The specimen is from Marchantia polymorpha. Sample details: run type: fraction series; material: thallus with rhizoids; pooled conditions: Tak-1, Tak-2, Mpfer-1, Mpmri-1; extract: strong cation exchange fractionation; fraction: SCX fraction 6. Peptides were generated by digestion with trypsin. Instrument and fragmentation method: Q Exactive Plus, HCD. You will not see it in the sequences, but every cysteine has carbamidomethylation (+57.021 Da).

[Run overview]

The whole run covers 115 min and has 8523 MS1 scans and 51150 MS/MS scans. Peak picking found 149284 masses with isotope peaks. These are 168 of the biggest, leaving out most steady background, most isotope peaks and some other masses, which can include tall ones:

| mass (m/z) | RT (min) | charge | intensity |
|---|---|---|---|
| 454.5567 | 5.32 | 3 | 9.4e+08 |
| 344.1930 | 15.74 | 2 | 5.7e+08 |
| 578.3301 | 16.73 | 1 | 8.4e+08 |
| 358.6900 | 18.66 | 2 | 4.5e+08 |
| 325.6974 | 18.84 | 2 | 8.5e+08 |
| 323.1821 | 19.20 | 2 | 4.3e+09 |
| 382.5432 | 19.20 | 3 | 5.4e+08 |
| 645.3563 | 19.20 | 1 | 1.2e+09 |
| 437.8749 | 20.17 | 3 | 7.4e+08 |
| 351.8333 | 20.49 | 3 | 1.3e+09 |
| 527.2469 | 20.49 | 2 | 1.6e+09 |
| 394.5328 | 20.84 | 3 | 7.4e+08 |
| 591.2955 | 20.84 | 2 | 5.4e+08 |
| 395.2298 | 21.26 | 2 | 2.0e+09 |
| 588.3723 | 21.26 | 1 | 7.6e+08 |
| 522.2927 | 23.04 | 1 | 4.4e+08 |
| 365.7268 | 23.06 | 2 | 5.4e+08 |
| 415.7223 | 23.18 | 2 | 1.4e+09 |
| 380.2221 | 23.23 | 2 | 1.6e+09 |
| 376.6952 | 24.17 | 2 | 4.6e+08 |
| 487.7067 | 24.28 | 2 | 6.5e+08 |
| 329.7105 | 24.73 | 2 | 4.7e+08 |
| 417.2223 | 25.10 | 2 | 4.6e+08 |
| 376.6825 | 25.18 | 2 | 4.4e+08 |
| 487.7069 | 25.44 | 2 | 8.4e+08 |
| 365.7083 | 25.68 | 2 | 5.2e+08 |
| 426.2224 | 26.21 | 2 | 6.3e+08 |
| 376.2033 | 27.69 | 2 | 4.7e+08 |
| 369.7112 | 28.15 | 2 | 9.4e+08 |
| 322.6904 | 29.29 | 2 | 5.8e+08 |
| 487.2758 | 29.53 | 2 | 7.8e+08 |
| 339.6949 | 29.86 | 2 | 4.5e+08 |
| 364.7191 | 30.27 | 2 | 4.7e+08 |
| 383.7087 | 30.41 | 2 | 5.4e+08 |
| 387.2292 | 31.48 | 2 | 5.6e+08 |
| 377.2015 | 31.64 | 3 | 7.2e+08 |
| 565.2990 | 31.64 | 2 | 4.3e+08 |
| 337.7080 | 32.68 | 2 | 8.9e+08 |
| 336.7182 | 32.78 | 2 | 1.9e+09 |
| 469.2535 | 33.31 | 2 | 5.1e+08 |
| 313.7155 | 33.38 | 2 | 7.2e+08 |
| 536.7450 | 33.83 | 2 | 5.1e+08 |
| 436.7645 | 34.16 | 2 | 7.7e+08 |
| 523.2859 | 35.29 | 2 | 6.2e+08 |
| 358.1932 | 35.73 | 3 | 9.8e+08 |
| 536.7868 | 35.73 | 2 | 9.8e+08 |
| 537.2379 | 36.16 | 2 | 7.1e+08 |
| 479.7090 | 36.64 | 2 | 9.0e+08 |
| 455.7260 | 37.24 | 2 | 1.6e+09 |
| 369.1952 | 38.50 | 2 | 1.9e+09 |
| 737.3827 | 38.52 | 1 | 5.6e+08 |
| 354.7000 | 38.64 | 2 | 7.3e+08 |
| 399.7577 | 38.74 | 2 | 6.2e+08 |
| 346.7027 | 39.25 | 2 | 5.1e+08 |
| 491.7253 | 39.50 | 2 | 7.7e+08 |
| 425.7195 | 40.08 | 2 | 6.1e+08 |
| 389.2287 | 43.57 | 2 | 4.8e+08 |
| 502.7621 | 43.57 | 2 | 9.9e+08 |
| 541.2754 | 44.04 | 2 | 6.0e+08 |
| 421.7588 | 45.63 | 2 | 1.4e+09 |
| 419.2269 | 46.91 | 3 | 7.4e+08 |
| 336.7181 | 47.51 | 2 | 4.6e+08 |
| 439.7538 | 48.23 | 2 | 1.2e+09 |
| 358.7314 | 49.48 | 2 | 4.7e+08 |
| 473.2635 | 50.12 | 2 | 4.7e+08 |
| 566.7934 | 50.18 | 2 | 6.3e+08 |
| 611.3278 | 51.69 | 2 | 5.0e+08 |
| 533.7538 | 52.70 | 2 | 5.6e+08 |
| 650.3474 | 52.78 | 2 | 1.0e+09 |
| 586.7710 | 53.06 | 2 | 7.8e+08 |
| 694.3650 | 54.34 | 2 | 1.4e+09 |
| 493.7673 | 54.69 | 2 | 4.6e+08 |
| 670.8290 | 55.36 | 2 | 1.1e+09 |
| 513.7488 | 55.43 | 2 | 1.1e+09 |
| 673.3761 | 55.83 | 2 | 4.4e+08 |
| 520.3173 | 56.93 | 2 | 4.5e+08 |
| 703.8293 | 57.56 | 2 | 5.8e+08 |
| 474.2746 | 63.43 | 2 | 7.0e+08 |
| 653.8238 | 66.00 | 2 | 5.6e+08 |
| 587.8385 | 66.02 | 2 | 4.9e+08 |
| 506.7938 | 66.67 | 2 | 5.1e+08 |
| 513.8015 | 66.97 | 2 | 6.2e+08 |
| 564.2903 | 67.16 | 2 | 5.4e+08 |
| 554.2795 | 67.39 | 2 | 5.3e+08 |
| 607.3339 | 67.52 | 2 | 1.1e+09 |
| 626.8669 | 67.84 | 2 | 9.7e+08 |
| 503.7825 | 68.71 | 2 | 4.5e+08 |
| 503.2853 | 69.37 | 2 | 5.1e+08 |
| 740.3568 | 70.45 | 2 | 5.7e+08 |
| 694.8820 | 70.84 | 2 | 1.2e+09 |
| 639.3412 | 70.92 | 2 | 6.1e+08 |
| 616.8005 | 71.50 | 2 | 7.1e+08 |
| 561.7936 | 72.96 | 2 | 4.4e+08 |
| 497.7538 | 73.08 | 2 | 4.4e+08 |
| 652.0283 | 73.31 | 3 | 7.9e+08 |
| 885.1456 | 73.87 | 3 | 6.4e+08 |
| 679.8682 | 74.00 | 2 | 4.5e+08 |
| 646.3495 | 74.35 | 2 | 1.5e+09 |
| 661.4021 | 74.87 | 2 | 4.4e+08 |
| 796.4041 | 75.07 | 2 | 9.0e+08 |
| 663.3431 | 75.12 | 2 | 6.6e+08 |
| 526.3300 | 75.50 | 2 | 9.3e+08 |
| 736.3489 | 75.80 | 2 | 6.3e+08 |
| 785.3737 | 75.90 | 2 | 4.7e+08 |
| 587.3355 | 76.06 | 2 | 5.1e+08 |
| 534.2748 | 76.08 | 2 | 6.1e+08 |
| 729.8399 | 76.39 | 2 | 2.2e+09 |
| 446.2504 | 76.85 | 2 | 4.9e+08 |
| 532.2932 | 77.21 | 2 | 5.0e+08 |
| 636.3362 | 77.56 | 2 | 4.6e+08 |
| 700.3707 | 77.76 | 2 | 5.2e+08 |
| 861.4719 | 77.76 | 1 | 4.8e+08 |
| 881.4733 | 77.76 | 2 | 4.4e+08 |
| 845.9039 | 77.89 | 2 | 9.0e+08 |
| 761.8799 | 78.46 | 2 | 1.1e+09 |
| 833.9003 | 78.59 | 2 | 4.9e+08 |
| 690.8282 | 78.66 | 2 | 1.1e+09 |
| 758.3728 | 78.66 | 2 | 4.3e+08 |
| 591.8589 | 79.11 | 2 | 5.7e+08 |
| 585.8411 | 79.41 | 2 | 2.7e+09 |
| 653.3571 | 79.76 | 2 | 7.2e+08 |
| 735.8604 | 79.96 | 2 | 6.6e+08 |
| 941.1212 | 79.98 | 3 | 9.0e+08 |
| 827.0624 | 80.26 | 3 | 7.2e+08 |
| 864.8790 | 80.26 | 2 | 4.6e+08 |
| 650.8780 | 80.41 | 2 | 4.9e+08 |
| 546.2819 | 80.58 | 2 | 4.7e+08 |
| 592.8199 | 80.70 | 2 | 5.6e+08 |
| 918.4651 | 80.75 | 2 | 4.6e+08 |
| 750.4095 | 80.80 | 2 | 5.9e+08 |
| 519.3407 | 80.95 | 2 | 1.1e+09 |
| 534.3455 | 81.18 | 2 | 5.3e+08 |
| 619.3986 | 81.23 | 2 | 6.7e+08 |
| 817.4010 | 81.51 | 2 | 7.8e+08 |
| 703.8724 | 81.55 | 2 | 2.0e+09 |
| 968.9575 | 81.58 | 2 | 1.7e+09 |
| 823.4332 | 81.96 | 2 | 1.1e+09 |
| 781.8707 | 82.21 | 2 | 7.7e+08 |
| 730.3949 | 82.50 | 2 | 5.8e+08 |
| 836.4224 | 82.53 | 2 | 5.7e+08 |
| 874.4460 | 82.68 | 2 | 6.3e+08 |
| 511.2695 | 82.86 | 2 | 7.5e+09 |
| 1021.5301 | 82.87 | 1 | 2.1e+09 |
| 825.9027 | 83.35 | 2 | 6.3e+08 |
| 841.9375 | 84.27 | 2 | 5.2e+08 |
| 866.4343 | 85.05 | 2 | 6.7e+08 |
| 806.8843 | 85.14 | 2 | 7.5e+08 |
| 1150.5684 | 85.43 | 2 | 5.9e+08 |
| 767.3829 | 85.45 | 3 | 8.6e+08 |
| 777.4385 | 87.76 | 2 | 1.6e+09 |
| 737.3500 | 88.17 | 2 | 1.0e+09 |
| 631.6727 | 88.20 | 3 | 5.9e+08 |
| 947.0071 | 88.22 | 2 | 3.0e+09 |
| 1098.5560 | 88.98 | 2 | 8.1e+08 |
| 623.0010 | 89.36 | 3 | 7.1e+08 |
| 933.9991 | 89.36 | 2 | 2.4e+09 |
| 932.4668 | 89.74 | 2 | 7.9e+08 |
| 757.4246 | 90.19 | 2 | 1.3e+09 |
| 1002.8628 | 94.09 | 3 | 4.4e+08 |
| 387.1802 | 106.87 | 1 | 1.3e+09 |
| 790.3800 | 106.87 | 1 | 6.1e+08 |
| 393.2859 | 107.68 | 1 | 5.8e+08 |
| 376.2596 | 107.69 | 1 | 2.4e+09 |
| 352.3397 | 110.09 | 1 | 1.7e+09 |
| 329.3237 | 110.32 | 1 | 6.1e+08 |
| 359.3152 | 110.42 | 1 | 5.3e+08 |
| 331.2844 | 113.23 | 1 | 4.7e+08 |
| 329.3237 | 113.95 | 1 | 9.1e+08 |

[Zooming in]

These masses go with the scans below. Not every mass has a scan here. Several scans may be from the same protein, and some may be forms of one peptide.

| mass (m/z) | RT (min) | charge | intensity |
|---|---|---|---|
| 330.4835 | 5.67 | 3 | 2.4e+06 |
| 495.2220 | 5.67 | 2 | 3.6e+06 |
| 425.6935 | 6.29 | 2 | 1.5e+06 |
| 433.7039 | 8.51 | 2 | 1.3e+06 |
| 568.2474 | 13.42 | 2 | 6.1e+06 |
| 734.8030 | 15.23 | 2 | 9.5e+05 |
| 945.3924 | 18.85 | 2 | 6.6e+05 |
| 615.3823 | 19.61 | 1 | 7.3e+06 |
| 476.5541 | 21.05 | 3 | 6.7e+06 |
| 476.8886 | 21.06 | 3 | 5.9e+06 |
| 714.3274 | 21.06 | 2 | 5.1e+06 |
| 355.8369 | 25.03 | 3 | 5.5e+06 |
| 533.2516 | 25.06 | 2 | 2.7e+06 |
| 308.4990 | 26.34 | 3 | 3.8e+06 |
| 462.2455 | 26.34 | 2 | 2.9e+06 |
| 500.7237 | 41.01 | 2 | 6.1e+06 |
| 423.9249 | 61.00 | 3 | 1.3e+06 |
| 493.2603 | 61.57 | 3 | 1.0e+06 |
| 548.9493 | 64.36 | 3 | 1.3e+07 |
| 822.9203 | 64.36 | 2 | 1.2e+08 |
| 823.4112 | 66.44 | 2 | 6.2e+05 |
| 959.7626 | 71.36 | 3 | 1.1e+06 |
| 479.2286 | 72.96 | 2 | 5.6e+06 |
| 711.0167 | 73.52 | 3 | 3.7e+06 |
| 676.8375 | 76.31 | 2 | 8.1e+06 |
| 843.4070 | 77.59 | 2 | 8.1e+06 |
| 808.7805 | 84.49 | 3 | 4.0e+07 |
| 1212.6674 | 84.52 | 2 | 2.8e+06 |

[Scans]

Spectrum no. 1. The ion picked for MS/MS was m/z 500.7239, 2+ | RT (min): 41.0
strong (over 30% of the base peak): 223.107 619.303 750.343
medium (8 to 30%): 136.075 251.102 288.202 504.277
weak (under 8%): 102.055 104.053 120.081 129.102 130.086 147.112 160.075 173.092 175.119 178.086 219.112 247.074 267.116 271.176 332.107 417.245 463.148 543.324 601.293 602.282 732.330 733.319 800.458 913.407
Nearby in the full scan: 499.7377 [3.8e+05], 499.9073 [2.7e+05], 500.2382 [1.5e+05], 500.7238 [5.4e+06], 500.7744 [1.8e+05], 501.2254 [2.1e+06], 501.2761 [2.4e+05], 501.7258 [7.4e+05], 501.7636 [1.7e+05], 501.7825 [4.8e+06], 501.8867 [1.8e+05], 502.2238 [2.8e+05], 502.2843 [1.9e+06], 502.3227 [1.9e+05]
Sequence: SYMDSEIR
Match confidence: 99%
Protein: Uncharacterized protein (AXG93_698s1190, A0A176VEX3)
What each peak is: 102.055 -> immonium E, 104.053 -> immonium M, 136.075 -> immonium Y, 175.119 -> y1, 223.107 -> a2, 247.074 -> int MD, 251.102 -> b2, 271.176 -> y2-NH3, 288.202 -> y2, 332.107 -> int DSE, 417.245 -> y3, 463.148 -> int MDSE, 504.277 -> y4, 601.293 -> y5-H2O, 602.282 -> y5-NH3, 619.303 -> y5, 732.330 -> y6-H2O, 733.319 -> y6-NH3, 750.343 -> y6, 913.407 -> y7

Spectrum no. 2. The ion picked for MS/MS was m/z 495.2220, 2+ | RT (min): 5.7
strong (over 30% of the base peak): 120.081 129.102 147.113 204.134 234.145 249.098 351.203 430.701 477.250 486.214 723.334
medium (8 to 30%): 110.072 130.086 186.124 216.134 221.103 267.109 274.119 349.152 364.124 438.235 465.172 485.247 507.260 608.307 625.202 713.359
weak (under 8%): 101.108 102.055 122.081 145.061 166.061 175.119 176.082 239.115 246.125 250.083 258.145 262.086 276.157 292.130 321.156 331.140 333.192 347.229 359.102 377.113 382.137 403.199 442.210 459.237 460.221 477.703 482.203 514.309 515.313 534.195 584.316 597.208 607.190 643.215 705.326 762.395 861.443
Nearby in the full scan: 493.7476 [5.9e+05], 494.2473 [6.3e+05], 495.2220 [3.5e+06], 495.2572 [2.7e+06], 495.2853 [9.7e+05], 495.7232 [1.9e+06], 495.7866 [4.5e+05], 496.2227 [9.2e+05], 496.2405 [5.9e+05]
Sequence: EHDTCISK
Match confidence: 99%
Protein: Uncharacterized protein (AXG93_698s1190, A0A176VEX3)
What each peak is: 101.108 -> immonium K, 102.055 -> a1, 110.072 -> immonium H, 129.102 -> y1-H2O, 130.086 -> y1-NH3, 147.113 -> y1, 216.134 -> y2-H2O, 234.145 -> y2, 239.115 -> a2, 249.098 -> b2-H2O, 262.086 -> int TC, 267.109 -> b2, 347.229 -> y3, 359.102 -> int DTC-H2O, 364.124 -> b3-H2O, 377.113 -> int DTC, 382.137 -> b3, 430.701 -> y7++, 465.172 -> b4-H2O, 486.214 -> precursor-H2O++, 507.260 -> y4, 608.307 -> y5, 625.202 -> b5-H2O, 643.215 -> b5, 705.326 -> y6-H2O, 723.334 -> y6

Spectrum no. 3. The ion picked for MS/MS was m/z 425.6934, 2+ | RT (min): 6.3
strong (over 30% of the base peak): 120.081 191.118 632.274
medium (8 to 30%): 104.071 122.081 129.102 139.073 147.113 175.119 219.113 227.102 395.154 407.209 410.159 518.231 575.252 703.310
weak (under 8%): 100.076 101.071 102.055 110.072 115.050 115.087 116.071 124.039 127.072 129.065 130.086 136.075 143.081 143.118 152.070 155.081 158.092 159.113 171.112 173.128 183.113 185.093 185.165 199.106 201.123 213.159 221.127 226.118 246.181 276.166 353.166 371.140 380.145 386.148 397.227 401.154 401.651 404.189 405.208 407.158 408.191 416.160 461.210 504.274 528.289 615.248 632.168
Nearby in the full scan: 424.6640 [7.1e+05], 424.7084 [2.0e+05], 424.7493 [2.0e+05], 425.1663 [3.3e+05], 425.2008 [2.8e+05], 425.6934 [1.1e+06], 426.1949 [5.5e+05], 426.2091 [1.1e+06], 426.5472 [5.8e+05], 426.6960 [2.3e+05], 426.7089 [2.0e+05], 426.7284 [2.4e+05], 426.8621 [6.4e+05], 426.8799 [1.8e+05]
Sequence: FAGGGGGGDR
Match confidence: 99%
Protein: Uncharacterized protein (AXG93_1923s1010, A0A176VF35)
What each peak is: 101.071 -> int AG-CO, 115.050 -> int GG, 120.081 -> immonium F, 129.065 -> int AG, 158.092 -> y1-NH3, 175.119 -> y1, 191.118 -> a2, 219.113 -> b2, 404.189 -> y4, 461.210 -> y5, 518.231 -> y6, 575.252 -> y7, 615.248 -> y8-NH3, 632.274 -> y8, 703.310 -> y9

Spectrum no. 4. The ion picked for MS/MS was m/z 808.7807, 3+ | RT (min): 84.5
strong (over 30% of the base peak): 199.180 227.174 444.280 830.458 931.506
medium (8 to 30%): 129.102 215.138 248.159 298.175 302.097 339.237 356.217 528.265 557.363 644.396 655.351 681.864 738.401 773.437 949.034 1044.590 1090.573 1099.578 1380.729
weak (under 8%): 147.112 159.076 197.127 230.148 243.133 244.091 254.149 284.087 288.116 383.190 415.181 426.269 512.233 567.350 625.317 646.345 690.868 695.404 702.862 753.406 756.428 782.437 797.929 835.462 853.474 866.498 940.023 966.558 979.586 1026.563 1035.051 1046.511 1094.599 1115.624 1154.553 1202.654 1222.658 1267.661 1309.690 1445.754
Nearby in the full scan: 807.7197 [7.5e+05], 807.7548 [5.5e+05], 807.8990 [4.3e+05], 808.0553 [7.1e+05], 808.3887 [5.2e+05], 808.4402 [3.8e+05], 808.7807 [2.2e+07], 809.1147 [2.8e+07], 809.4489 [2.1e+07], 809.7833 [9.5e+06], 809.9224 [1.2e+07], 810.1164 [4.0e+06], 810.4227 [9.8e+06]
Sequence: LLEGDPLKIDQSALTGESLPVTK
Match confidence: 99%
Protein: Plasma membrane ATPase (AXG93_3856s1110, A0A176VXJ0)
What each peak is: 129.102 -> y1-H2O, 147.112 -> y1, 159.076 -> int SA, 197.127 -> int PV, 199.180 -> a2, 215.138 -> int LT, 227.174 -> b2, 230.148 -> y2-H2O, 243.133 -> int LE, 244.091 -> int DQ, 248.159 -> y2, 284.087 -> int EGD-H2O, 288.116 -> int TGE, 298.175 -> int SLP, 302.097 -> int EGD, 339.237 -> int PLK, 356.217 -> b3, 383.190 -> int GDPL, 415.181 -> int LEGD, 426.269 -> y4-H2O, 444.280 -> y4, 528.265 -> b5, 557.363 -> y5, 567.350 -> int PLKID, 625.317 -> b6, 644.396 -> y6, 646.345 -> b12-H2O++, 655.351 -> b12++, 681.864 -> b13-H2O++, 690.868 -> b13++, 695.404 -> int PLKIDQ, 738.401 -> b7, 773.437 -> y7, 797.929 -> b15++, 830.458 -> y8, 866.498 -> b8, 931.506 -> y9, 940.023 -> y18-H2O++, 949.034 -> y18++, 979.586 -> b9, 1035.051 -> y20++, 1044.590 -> y10, 1090.573 -> y21-H2O++, 1094.599 -> b10, 1099.578 -> y21++, 1115.624 -> y11, 1202.654 -> y12, 1222.658 -> b11, 1309.690 -> b12, 1380.729 -> b13, 1445.754 -> y14

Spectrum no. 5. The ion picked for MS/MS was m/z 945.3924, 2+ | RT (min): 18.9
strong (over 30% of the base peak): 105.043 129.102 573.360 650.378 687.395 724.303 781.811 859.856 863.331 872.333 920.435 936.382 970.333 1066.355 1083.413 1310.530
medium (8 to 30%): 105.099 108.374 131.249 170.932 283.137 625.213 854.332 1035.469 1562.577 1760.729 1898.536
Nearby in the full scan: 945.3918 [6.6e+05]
Sequence: GNGVDHCDDINECKEK
Match confidence: 99%
Protein: Uncharacterized protein (AXG93_698s1190, A0A176VEX3)
What each peak is: 129.102 -> y1-H2O, 724.303 -> y11++, 781.811 -> y12++, 859.856 -> y14++, 863.331 -> b15-H2O++, 872.333 -> b15++, 920.435 -> y7, 936.382 -> precursor-H2O++, 970.333 -> b9, 1035.469 -> y8, 1083.413 -> b10, 1310.530 -> y10

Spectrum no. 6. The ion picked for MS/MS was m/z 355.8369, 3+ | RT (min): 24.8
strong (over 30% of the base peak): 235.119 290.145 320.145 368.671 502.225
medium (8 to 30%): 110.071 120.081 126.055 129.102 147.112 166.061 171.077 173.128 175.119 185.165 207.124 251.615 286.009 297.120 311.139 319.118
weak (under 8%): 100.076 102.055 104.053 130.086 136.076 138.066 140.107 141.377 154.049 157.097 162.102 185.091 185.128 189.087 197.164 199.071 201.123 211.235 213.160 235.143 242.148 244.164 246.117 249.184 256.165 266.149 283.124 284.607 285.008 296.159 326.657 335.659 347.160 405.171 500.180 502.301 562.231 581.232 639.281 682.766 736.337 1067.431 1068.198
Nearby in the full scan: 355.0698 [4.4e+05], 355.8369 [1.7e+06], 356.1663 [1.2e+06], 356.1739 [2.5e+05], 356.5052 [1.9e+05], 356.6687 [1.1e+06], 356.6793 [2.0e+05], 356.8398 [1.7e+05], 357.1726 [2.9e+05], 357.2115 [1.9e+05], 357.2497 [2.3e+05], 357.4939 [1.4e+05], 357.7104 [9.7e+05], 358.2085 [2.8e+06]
Sequence: ESLPHPDDR
Match confidence: 99%
Protein: Uncharacterized protein (AXG93_698s1190, A0A176VEX3)
What each peak is: 102.055 -> a1, 110.071 -> immonium H, 173.128 -> int SL-CO, 175.119 -> y1, 189.087 -> a2, 199.071 -> b2-H2O, 201.123 -> int SL, 207.124 -> int PH-CO, 235.119 -> int PH, 246.117 -> y6+++, 251.615 -> y4++, 290.145 -> y2, 311.139 -> y5-H2O++, 320.145 -> y5++, 368.671 -> y6++, 405.171 -> y3, 502.225 -> y4, 639.281 -> y5, 736.337 -> y6

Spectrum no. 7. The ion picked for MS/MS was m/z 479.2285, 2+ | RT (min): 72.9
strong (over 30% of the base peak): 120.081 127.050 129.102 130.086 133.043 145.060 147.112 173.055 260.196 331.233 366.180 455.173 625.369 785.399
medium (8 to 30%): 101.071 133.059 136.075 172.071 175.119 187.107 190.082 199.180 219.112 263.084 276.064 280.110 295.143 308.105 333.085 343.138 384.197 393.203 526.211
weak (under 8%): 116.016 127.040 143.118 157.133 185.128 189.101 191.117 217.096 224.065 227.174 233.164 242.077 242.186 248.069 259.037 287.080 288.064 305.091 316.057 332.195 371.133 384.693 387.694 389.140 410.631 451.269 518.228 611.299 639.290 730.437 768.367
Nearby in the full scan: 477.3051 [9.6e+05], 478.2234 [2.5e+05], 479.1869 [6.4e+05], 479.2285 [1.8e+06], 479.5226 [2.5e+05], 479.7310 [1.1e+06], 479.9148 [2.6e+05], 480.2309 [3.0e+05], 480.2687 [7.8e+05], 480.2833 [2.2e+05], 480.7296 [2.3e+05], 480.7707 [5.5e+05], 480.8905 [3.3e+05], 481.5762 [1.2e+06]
Sequence: GDCFFALK
Match confidence: 98%
Protein: Uncharacterized protein (AXG93_698s1190, A0A176VEX3)
What each peak is: 120.081 -> immonium F, 129.102 -> y1-H2O, 130.086 -> y1-NH3, 133.043 -> immonium C(cam), 145.060 -> a2, 147.112 -> y1, 157.133 -> int AL-CO, 173.055 -> b2, 185.128 -> int AL, 191.117 -> int FA-CO, 219.112 -> int FA, 242.186 -> y2-H2O, 248.069 -> int DC-CO, 260.196 -> y2, 276.064 -> int DC, 280.110 -> int CF-CO, 295.143 -> int FF, 305.091 -> a3, 308.105 -> int CF, 331.233 -> y3, 332.195 -> int FAL, 333.085 -> b3, 366.180 -> int FFA, 384.693 -> y6-NH3++, 393.203 -> y6++, 455.173 -> int CFF, 526.211 -> int CFFA, 625.369 -> y5, 768.367 -> y6-NH3, 785.399 -> y6

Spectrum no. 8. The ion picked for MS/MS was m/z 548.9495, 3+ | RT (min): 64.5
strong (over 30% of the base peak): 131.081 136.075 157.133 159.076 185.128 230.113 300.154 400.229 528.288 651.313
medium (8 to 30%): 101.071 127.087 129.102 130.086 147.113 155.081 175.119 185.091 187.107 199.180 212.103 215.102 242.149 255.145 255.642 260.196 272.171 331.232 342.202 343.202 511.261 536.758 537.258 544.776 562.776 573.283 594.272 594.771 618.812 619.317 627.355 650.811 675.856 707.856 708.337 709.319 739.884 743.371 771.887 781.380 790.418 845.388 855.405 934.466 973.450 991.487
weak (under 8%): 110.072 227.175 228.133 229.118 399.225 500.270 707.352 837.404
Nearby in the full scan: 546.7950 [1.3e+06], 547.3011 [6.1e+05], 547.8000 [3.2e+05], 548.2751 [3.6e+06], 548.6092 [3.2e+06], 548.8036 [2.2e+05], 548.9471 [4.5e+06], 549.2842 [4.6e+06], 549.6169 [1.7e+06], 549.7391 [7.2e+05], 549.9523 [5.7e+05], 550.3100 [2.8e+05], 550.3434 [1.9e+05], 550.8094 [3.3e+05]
Sequence: ALDVTGPGGSYVQGAPR
Match confidence: 99%
Protein: Uncharacterized protein (AXG93_1923s1010, A0A176VF35)
What each peak is: 101.071 -> immonium Q, 127.087 -> int GP-CO, 131.081 -> int TG-CO, 136.075 -> immonium Y, 155.081 -> int GP, 157.133 -> a2, 159.076 -> int TG, 175.119 -> y1, 185.128 -> b2, 187.107 -> int DV-CO, 212.103 -> int GPG, 215.102 -> int DV, 228.133 -> int VQ, 229.118 -> int LD, 255.145 -> y2-NH3, 272.171 -> y2, 300.154 -> b3, 399.225 -> b4, 400.229 -> y4, 500.270 -> b5, 511.261 -> y5-NH3, 528.288 -> y5, 544.776 -> y11++, 573.283 -> y12++, 627.355 -> y6, 790.418 -> y7, 837.404 -> b10-H2O, 934.466 -> y9, 991.487 -> y10

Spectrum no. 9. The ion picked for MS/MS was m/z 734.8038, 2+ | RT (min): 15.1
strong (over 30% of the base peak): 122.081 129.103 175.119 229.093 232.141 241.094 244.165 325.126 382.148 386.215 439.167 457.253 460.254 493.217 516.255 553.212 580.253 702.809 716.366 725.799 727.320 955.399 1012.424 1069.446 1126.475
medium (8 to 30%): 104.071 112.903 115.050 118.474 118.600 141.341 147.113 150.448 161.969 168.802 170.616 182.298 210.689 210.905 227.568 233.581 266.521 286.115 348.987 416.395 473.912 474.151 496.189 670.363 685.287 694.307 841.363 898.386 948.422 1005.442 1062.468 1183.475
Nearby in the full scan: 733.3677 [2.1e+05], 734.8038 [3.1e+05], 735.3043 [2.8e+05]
Sequence: GGGGGGGGGGGNFSGGM[+15.9949]GR
Match confidence: 99%
Protein: Uncharacterized protein (AXG93_1923s1010, A0A176VF35)
What each peak is: 115.050 -> b2, 175.119 -> y1, 229.093 -> b4, 232.141 -> y2, 286.115 -> b5, 325.126 -> b6-H2O, 382.148 -> b7-H2O, 439.167 -> b8-H2O, 493.217 -> y5, 496.189 -> b9-H2O, 516.255 -> y6-CH4SO, 553.212 -> b10-H2O, 580.253 -> y6, 702.809 -> precursor-CH4SO++, 725.799 -> precursor-H2O++, 727.320 -> y7, 841.363 -> y8, 898.386 -> y9, 955.399 -> y10, 1012.424 -> y11, 1062.468 -> y13-CH4SO, 1069.446 -> y12, 1126.475 -> y13

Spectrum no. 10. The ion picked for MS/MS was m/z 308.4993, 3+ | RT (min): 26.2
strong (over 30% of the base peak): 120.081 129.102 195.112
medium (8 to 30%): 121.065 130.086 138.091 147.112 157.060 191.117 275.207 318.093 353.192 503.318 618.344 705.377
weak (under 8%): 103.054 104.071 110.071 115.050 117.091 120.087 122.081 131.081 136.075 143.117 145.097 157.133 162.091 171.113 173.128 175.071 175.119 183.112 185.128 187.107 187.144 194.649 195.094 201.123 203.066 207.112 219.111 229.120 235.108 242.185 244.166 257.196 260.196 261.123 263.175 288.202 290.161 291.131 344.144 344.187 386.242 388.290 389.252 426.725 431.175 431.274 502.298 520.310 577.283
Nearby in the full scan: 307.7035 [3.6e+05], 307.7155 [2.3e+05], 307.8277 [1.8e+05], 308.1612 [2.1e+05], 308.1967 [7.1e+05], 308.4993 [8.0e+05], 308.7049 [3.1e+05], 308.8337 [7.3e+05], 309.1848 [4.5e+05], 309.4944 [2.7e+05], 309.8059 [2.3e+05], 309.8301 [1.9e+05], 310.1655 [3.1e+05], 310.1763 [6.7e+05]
Sequence: AFSDDLKK
Match confidence: 99%
Protein: Uncharacterized protein (AXG93_698s1190, A0A176VEX3)
What each peak is: 120.081 -> immonium F, 129.102 -> y1-H2O, 130.086 -> y1-NH3, 147.112 -> y1, 175.071 -> int SD-CO, 191.117 -> a2, 194.649 -> y3++, 201.123 -> int DL-CO, 203.066 -> int SD, 207.112 -> int FS-CO, 219.111 -> b2, 229.120 -> int DL, 235.108 -> int FS, 242.185 -> int LK, 257.196 -> y2-H2O, 275.207 -> y2, 318.093 -> int SDD, 344.144 -> int DDL, 344.187 -> y6-H2O++, 353.192 -> y6++, 388.290 -> y3, 426.725 -> y7++, 431.175 -> int SDDL, 503.318 -> y4, 618.344 -> y5, 705.377 -> y6

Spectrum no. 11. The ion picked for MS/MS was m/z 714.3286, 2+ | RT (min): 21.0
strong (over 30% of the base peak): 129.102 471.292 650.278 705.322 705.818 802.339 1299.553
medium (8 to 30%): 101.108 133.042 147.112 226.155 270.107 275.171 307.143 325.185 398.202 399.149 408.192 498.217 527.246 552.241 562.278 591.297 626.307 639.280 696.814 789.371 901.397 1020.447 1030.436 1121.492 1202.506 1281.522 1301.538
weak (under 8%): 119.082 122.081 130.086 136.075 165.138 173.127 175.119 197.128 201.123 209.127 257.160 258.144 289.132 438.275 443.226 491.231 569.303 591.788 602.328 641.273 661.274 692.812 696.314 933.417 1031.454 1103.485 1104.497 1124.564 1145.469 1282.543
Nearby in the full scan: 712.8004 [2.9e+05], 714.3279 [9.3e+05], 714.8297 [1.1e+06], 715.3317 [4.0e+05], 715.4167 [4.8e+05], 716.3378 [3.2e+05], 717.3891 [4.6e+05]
Sequence: KPGDEVYSGSTCK
Match confidence: 99%
Protein: Plasma membrane ATPase (AXG93_3856s1110, A0A176VXJ0)
What each peak is: 101.108 -> a1, 129.102 -> y1-H2O, 130.086 -> y1-NH3, 133.042 -> immonium C(cam), 136.075 -> immonium Y, 147.112 -> y1, 209.127 -> b2-NH3, 226.155 -> b2, 270.107 -> int PGD, 289.132 -> y2-H2O, 307.143 -> y2, 398.202 -> b4, 399.149 -> int PGDE, 408.192 -> y3, 498.217 -> int PGDEV, 527.246 -> b5, 552.241 -> y5, 626.307 -> b6, 639.280 -> y6, 641.273 -> b12++, 650.278 -> y12++, 705.322 -> precursor-H2O++, 705.818 -> precursor-NH3++, 789.371 -> b7, 802.339 -> y7, 901.397 -> y8, 933.417 -> b9, 1020.447 -> b10, 1030.436 -> y9, 1103.485 -> b11-H2O, 1104.497 -> b11-NH3, 1121.492 -> b11, 1145.469 -> y10, 1202.506 -> y11, 1281.522 -> b12, 1282.543 -> y12-NH3, 1299.553 -> y12

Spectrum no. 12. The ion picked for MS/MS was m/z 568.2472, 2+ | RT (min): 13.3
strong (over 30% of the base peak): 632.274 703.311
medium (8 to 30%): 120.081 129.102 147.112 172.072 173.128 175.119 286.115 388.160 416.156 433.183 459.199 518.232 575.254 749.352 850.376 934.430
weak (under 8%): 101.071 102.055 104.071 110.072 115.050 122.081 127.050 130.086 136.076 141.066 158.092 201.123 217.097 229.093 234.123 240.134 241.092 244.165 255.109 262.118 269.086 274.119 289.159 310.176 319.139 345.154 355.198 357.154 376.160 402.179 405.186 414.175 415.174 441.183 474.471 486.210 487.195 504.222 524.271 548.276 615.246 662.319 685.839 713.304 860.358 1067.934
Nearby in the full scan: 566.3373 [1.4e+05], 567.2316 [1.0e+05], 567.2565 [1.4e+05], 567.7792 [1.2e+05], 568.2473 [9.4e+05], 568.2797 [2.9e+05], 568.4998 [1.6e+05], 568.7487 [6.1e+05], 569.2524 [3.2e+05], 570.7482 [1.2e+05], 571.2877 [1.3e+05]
Compared with scan 3, the neutral mass is about 285.11 Da heavier. The peaks in common include that scan's y1, y6, y7, y8 and y9. Shifted by that mass: scan 3's b2 to 504.222 (b6 here).
Sequence: GGGNFAGGGGGGDR
Match confidence: 99%
Protein: Uncharacterized protein (AXG93_1923s1010, A0A176VF35)
What each peak is: 115.050 -> b2, 120.081 -> immonium F, 158.092 -> y1-NH3, 172.072 -> b3, 175.119 -> y1, 229.093 -> int GGN, 234.123 -> int NF-CO, 262.118 -> int NF, 269.086 -> b4-NH3, 286.115 -> b4, 319.139 -> int GNF, 376.160 -> int GGNF, 405.186 -> a5, 415.174 -> b5-H2O, 416.156 -> b5-NH3, 433.183 -> b5, 486.210 -> b6-H2O, 487.195 -> b6-NH3, 504.222 -> b6, 518.232 -> y6, 575.254 -> y7, 615.246 -> y8-NH3, 632.274 -> y8, 703.311 -> y9, 850.376 -> y10
Likely interfering peptide: SLGGASNSTAGGR, charge 2, m/z 567.78; its peaks: 201.123 -> b2, 289.159 -> y3, 548.276 -> y6, 662.319 -> y7, 749.352 -> y8, 934.430 -> y11

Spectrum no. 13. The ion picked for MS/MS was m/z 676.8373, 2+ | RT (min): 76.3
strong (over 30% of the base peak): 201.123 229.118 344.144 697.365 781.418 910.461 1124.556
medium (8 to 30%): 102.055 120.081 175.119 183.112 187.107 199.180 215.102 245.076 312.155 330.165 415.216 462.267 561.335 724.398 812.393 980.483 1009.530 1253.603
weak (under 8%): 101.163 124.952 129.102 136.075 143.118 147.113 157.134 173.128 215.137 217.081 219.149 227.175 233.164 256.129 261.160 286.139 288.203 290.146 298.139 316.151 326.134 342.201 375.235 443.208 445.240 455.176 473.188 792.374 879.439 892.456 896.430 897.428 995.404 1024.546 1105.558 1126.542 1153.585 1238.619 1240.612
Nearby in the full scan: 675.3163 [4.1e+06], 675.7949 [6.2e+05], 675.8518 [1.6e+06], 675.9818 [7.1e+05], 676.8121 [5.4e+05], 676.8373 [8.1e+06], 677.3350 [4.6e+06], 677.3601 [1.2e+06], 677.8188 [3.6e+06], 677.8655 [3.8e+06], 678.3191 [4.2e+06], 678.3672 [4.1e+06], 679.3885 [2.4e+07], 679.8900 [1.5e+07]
Sequence: VEDVEGYVSSLR
Match confidence: 99%
Protein: Mitochondrial import inner membrane translocase subunit TIM50 (AXG93_3491s1140, A0A176VPG0)
What each peak is: 102.055 -> immonium E, 136.075 -> immonium Y, 175.119 -> y1, 187.107 -> int VS, 201.123 -> a2, 215.102 -> int DV, 217.081 -> int ED-CO, 229.118 -> b2, 245.076 -> int ED, 286.139 -> int VEG, 288.203 -> y2, 316.151 -> a3, 326.134 -> b3-H2O, 344.144 -> b3, 375.235 -> y3, 445.240 -> y4-NH3, 462.267 -> y4, 473.188 -> int EDVE, 561.335 -> y5, 724.398 -> y6, 781.418 -> y7, 892.456 -> y8-H2O, 910.461 -> y8, 1009.530 -> y9, 1124.556 -> y10, 1253.603 -> y11

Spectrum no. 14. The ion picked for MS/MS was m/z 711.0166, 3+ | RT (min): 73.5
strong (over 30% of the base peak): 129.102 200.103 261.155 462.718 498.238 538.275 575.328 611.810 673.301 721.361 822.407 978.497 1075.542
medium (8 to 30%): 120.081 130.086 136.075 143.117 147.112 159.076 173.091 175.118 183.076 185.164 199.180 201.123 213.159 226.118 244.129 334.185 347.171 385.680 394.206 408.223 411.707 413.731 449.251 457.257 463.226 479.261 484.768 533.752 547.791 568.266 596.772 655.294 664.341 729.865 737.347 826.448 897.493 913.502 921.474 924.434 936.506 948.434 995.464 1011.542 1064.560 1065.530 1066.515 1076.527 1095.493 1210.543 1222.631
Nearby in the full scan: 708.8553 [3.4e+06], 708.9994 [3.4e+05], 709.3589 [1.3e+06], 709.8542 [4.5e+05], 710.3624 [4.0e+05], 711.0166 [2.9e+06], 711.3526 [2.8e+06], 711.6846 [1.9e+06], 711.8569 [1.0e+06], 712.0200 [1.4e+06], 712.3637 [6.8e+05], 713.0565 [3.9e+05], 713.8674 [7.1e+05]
Sequence: T[+79.9663]LHGLAPPGAASGVTGGQAFNK
Match confidence: 80%
Protein: Plasma membrane ATPase (AXG93_3856s1110, A0A176VXJ0), if the peptide is right
What each peak is: 120.081 -> immonium F, 129.102 -> y1-H2O, 130.086 -> y1-NH3, 147.112 -> y1, 159.076 -> int AS, 200.103 -> int QA, 201.123 -> int VT, 226.118 -> int PGA, 244.129 -> y2-NH3, 261.155 -> y2, 334.185 -> b3-H3PO4, 347.171 -> int QAF, 385.680 -> b7++, 394.206 -> int PPGAA, 408.223 -> y3, 411.707 -> y8++, 413.731 -> b9-H3PO4++, 449.251 -> b10-H3PO4++, 462.718 -> b9++, 479.261 -> y4, 484.768 -> b11-H3PO4++, 498.238 -> b10++, 533.752 -> b11++, 568.266 -> b12-H2O++, 575.328 -> b6-H3PO4, 596.772 -> b13-H2O++, 655.294 -> b6-H2O, 664.341 -> y6, 673.301 -> b6, 721.361 -> y7, 729.865 -> y16++, 822.407 -> y8, 826.448 -> b9-H3PO4, 897.493 -> b10-H3PO4, 921.474 -> y9, 924.434 -> b9, 978.497 -> y10, 995.464 -> b10, 1065.530 -> y11, 1066.515 -> b11

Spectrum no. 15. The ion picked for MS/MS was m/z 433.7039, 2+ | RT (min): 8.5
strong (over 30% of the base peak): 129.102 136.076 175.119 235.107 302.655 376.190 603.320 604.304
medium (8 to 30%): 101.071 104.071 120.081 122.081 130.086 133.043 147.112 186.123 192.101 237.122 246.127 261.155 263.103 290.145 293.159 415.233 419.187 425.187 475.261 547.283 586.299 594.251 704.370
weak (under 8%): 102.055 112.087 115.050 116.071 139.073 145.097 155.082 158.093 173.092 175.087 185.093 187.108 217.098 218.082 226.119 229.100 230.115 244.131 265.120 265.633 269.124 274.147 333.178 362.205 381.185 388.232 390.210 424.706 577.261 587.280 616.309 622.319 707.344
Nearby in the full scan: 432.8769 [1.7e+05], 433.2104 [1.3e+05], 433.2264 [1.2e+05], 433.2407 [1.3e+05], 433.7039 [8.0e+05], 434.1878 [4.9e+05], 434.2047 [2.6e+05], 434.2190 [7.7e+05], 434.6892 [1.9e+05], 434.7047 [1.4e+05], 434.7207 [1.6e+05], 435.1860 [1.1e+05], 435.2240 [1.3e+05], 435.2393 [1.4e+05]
Sequence: DFGKEDR
Match confidence: 99%
Protein: Plasma membrane ATPase (AXG93_3856s1110, A0A176VXJ0) (or a close relative)
What each peak is: 102.055 -> immonium E, 112.087 -> immonium R-NH3, 120.081 -> immonium F, 158.093 -> y1-NH3, 175.119 -> y1, 186.123 -> int GK, 235.107 -> a2, 263.103 -> b2, 265.633 -> y4-NH3++, 274.147 -> y4++, 290.145 -> y2, 302.655 -> y5++, 376.190 -> y6++, 419.187 -> y3, 425.187 -> precursor-NH3++, 547.283 -> y4, 577.261 -> b5, 586.299 -> y5-H2O, 587.280 -> y5-NH3, 604.304 -> y5

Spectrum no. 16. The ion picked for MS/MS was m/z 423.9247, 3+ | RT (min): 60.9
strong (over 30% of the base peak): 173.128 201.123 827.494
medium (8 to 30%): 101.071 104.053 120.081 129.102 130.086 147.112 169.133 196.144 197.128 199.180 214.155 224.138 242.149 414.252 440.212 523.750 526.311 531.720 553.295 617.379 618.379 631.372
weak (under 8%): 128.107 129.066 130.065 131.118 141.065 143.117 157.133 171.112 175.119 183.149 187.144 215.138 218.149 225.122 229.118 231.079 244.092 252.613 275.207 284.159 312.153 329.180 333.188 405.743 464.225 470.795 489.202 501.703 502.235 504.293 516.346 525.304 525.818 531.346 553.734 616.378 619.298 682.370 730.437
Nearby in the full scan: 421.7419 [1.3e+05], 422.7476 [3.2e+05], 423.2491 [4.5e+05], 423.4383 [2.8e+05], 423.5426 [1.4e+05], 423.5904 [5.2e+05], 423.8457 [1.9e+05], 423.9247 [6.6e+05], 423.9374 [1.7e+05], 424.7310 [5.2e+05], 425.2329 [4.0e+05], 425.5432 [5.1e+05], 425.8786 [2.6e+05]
Sequence: SLQLPVDQIKK at M+1
Match confidence: 99%
Protein: Uncharacterized protein (AXG93_698s1190, A0A176VEX3)
What each peak is: 101.071 -> immonium Q, 129.102 -> y1-H2O, 130.086 -> y1-NH3, 147.112 -> y1, 169.133 -> int PV-CO, 173.128 -> a2, 197.128 -> int PV, 201.123 -> b2, 214.155 -> int LQ-CO, 242.149 -> int LQ, 244.092 -> int DQ, 275.207 -> y2, 312.153 -> b3-NH3, 329.180 -> b3, 405.743 -> y7-NH3++, 414.252 -> y7++, 440.212 -> int PVDQ, 470.795 -> y8++, 516.346 -> y4, 525.818 -> y9-H2O++, 526.311 -> y9-NH3++, 553.295 -> int PVDQI, 631.372 -> y5, 730.437 -> y6, 827.494 -> y7

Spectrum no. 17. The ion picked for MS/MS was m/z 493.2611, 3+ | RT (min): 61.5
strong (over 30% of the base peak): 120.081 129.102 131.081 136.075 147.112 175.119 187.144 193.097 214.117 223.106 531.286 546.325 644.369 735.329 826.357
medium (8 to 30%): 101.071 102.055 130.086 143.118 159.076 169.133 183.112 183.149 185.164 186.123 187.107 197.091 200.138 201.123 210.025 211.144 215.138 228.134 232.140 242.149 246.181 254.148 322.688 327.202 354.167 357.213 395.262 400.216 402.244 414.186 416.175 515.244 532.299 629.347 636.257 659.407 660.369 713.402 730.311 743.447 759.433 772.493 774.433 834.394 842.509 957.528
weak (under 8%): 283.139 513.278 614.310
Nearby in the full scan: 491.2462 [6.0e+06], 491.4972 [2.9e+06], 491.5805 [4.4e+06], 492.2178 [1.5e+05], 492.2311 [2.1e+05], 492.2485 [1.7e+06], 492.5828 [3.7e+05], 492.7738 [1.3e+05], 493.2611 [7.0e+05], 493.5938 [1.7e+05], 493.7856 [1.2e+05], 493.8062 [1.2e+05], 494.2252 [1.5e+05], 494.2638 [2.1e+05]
Sequence: GYDGKDVVIENLR
Match confidence: 99%
Protein: Uncharacterized protein (AXG93_698s1190, A0A176VEX3)
What each peak is: 102.055 -> immonium E, 136.075 -> immonium Y, 175.119 -> y1, 193.097 -> a2, 322.688 -> y5++, 400.216 -> int GKDV, 402.244 -> y3, 416.175 -> int DGKD, 513.278 -> y4-H2O, 531.286 -> y4, 629.347 -> y11++, 636.257 -> b6, 644.369 -> y5, 735.329 -> b7, 743.447 -> y6, 834.394 -> b8, 842.509 -> y7, 957.528 -> y8
Likely interfering peptide: VNLIGASAIK, charge 2, m/z 493.31; its peaks: 147.112 -> y1, 214.117 -> b2, 327.202 -> b3, 546.325 -> y6, 659.407 -> y7, 772.493 -> y8

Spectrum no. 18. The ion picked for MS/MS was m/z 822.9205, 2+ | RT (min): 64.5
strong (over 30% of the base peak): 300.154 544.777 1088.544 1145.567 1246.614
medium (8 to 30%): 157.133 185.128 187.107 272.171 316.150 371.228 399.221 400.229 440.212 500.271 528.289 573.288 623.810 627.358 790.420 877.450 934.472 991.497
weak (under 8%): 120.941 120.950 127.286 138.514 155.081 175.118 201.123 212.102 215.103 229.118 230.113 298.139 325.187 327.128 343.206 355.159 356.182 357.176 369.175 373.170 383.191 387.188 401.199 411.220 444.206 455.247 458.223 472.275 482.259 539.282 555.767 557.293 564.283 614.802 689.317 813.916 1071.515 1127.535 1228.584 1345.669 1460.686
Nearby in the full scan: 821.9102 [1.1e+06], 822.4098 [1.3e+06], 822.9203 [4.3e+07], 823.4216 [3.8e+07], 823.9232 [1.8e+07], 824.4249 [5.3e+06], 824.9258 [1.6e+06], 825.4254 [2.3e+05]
The same neutral mass as scan 8, at another charge and at about the same time. The peaks in common include that scan's y4, y5, y6, y7, y9, y10, y11++ and y12++.
Sequence: ALDVTGPGGSYVQGAPR
Match confidence: 99%
Protein: Uncharacterized protein (AXG93_1923s1010, A0A176VF35)
What each peak is: 155.081 -> int GP, 157.133 -> a2, 175.118 -> y1, 185.128 -> b2, 187.107 -> int DV-CO, 201.123 -> int VT, 212.102 -> int GPG, 215.103 -> int DV, 229.118 -> int LD, 272.171 -> y2, 298.139 -> int DVT-H2O, 300.154 -> b3, 316.150 -> int DVT, 343.206 -> y3, 371.228 -> a4, 373.170 -> int DVTG, 399.221 -> b4, 400.229 -> y4, 472.275 -> a5, 482.259 -> b5-H2O, 500.271 -> b5, 528.289 -> y5, 539.282 -> b6-H2O, 544.777 -> y11++, 557.293 -> b6, 564.283 -> y12-H2O++, 573.288 -> y12++, 614.802 -> y13-H2O++, 623.810 -> y13++, 627.358 -> y6, 790.420 -> y7, 813.916 -> precursor-H2O++, 877.450 -> y8, 934.472 -> y9, 991.497 -> y10, 1071.515 -> y11-NH3, 1088.544 -> y11, 1145.567 -> y12, 1228.584 -> b13-NH3, 1246.614 -> y13

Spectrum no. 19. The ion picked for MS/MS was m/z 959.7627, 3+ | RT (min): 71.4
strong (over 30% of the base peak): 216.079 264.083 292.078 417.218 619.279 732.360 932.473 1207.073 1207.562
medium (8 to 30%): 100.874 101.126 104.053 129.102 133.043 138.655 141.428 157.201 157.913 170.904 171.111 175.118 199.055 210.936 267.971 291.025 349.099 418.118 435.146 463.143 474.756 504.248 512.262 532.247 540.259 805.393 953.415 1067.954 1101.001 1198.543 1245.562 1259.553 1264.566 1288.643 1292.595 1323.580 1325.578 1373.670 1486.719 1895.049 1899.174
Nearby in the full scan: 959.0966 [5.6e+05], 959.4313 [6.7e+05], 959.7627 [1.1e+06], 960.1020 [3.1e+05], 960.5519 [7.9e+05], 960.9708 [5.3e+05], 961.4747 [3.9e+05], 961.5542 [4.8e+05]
Sequence: CMGNPDADEDNAVLKAEQDAQVGQGSR at M+2
Match confidence: 90%
Protein: Uncharacterized protein (AXG93_698s1190, A0A176VEX3)
What each peak is: 104.053 -> immonium M, 133.043 -> a1, 175.118 -> y1, 264.083 -> a2, 292.078 -> b2, 349.099 -> b3, 435.146 -> a4, 463.143 -> b4, 504.248 -> y5, 953.415 -> precursor-NH3+++, 1198.543 -> y23-NH3++, 1207.073 -> y23++, 1245.562 -> y12, 1292.595 -> y25++, 1373.670 -> y13

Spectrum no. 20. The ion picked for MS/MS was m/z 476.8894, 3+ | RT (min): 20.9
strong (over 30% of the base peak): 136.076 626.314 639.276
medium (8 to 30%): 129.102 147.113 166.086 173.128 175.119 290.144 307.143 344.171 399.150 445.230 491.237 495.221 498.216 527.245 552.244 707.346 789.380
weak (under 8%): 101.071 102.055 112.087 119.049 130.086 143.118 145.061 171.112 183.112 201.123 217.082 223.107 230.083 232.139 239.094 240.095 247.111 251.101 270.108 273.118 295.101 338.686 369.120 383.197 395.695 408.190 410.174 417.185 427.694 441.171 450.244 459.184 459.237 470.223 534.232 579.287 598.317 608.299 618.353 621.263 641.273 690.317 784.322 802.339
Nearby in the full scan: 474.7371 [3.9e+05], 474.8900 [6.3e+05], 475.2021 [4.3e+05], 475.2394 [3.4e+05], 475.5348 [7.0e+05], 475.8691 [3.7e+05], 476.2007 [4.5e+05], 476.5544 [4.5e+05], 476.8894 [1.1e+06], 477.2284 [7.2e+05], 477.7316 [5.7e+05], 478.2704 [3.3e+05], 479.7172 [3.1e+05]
Sequence: KPGDEVYSGSTCK at M+1
Match confidence: 99%
Protein: Plasma membrane ATPase (AXG93_3856s1110, A0A176VXJ0)
What each peak is: 102.055 -> immonium E, 129.102 -> y1-H2O, 130.086 -> y1-NH3, 136.076 -> immonium Y, 145.061 -> int SG, 147.113 -> y1, 223.107 -> int YS-CO, 251.101 -> int YS, 270.108 -> int PGD, 307.143 -> y2, 399.150 -> int PGDE, 408.190 -> y3, 495.221 -> y4, 498.216 -> int PGDEV, 527.245 -> b5, 534.232 -> y5-H2O, 552.244 -> y5, 598.317 -> a6, 608.299 -> b6-H2O, 621.263 -> y6-H2O, 626.314 -> b6, 639.276 -> y6, 641.273 -> b12++, 784.322 -> y7-H2O, 789.380 -> b7, 802.339 -> y7

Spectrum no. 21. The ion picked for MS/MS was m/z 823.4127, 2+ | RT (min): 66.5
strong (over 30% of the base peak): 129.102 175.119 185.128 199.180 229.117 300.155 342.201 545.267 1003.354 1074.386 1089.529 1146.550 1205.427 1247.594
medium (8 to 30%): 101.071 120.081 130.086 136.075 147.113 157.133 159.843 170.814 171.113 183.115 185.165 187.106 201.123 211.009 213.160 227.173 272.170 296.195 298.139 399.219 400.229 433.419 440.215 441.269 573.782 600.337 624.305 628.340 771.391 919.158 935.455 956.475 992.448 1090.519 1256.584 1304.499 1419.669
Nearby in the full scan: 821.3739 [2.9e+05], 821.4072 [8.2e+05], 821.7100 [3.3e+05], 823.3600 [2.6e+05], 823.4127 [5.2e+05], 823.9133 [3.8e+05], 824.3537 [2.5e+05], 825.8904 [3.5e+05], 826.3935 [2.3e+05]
Relative to scan 8, the neutral mass is about 0.98 Da heavier. The peaks in common include scan 8's b2, b3, b4, y1, y2 and y4. Moved by the same mass, divided by the ion's charge: that scan's y6 to 628.340, y9 to 935.455, y11++ to 545.267, y12++ to 573.782.
Sequence: ALDVTGPGGSYVQ[+0.9840]GAPR
Match confidence: 98%
Protein: Uncharacterized protein (AXG93_1923s1010, A0A176VF35)
What each peak is: 136.075 -> immonium Y, 157.133 -> a2, 175.119 -> y1, 185.128 -> b2, 201.123 -> int VT, 229.117 -> int LD, 272.170 -> y2, 300.155 -> b3, 399.219 -> b4, 400.229 -> y4, 545.267 -> y11++, 573.782 -> y12++, 624.305 -> y13++, 628.340 -> y6, 935.455 -> y9, 1089.529 -> y11, 1146.550 -> y12, 1247.594 -> y13

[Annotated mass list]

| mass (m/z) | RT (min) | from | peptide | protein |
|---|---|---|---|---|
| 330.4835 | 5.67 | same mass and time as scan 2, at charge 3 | EHDTCISK | Uncharacterized protein (A0A176VEX3) |
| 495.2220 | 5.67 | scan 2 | EHDTCISK | Uncharacterized protein (A0A176VEX3) |
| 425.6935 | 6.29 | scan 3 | FAGGGGGGDR | Uncharacterized protein (A0A176VF35) |
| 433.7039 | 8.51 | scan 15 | DFGKEDR | Plasma membrane ATPase (A0A176VXJ0) (or a close relative) |
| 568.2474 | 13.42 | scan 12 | GGGNFAGGGGGGDR | Uncharacterized protein (A0A176VF35) |
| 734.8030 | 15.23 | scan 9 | GGGGGGGGGGGNFSGGM[+15.9949]GR | Uncharacterized protein (A0A176VF35) |
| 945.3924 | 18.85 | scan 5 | GNGVDHCDDINECKEK | Uncharacterized protein (A0A176VEX3) |
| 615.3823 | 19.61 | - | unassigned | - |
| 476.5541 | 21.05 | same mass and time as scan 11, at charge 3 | KPGDEVYSGSTCK | Plasma membrane ATPase (A0A176VXJ0) |
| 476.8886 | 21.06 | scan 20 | KPGDEVYSGSTCK at M+1 | Plasma membrane ATPase (A0A176VXJ0) |
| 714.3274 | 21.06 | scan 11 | KPGDEVYSGSTCK | Plasma membrane ATPase (A0A176VXJ0) |
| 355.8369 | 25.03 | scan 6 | ESLPHPDDR | Uncharacterized protein (A0A176VEX3) |
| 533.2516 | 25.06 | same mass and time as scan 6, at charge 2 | ESLPHPDDR | Uncharacterized protein (A0A176VEX3) |
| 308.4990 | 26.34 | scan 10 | AFSDDLKK | Uncharacterized protein (A0A176VEX3) |
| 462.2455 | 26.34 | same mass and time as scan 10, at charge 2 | AFSDDLKK | Uncharacterized protein (A0A176VEX3) |
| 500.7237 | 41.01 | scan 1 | SYMDSEIR | Uncharacterized protein (A0A176VEX3) |
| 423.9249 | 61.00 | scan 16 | SLQLPVDQIKK at M+1 | Uncharacterized protein (A0A176VEX3) |
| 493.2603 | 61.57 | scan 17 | GYDGKDVVIENLR | Uncharacterized protein (A0A176VEX3) |
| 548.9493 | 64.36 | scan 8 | ALDVTGPGGSYVQGAPR | Uncharacterized protein (A0A176VF35) |
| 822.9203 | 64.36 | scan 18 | ALDVTGPGGSYVQGAPR | Uncharacterized protein (A0A176VF35) |
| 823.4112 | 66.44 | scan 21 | ALDVTGPGGSYVQ[+0.9840]GAPR | Uncharacterized protein (A0A176VF35) |
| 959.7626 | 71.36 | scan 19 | CMGNPDADEDNAVLKAEQDAQVGQGSR at M+2 | Uncharacterized protein (A0A176VEX3) |
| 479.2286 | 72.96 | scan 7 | GDCFFALK | Uncharacterized protein (A0A176VEX3) |
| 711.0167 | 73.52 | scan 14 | T[+79.9663]LHGLAPPGAASGVTGGQAFNK (uncertain) | Plasma membrane ATPase (A0A176VXJ0), if the peptide is right |
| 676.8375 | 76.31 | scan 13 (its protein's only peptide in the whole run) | VEDVEGYVSSLR | Mitochondrial import inner membrane translocase subunit TIM50 (A0A176VPG0) (rests on one peptide) |
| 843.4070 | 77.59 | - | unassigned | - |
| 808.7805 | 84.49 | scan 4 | LLEGDPLKIDQSALTGESLPVTK | Plasma membrane ATPase (A0A176VXJ0) |
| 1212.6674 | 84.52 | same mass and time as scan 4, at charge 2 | LLEGDPLKIDQSALTGESLPVTK | Plasma membrane ATPase (A0A176VXJ0) |

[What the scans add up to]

- Scans 1, 2, 5, 6, 7, 10, 16, 17 and 19: 9 peptides of Uncharacterized protein (AXG93_698s1190, A0A176VEX3). These scans cover residues 156-163, 214-221, 237-245, 328-340, 386-423, 569-584, 614-621 and 657-664 of its 687 residues.
- Scans 3, 8, 9, 12, 18 and 21: 4 peptides of Uncharacterized protein (AXG93_1923s1010, A0A176VF35). These scans cover residues 70-86, 96-114 and 122-135 of its 217 residues.
- Scans 4, 11, 15 and 20: 3 peptides of Plasma membrane ATPase (AXG93_3856s1110, A0A176VXJ0). These scans cover residues 175-210 and 872-878 of its 957 residues. 1 of the peptides could also come from a close relative. Scan 14 may belong here too.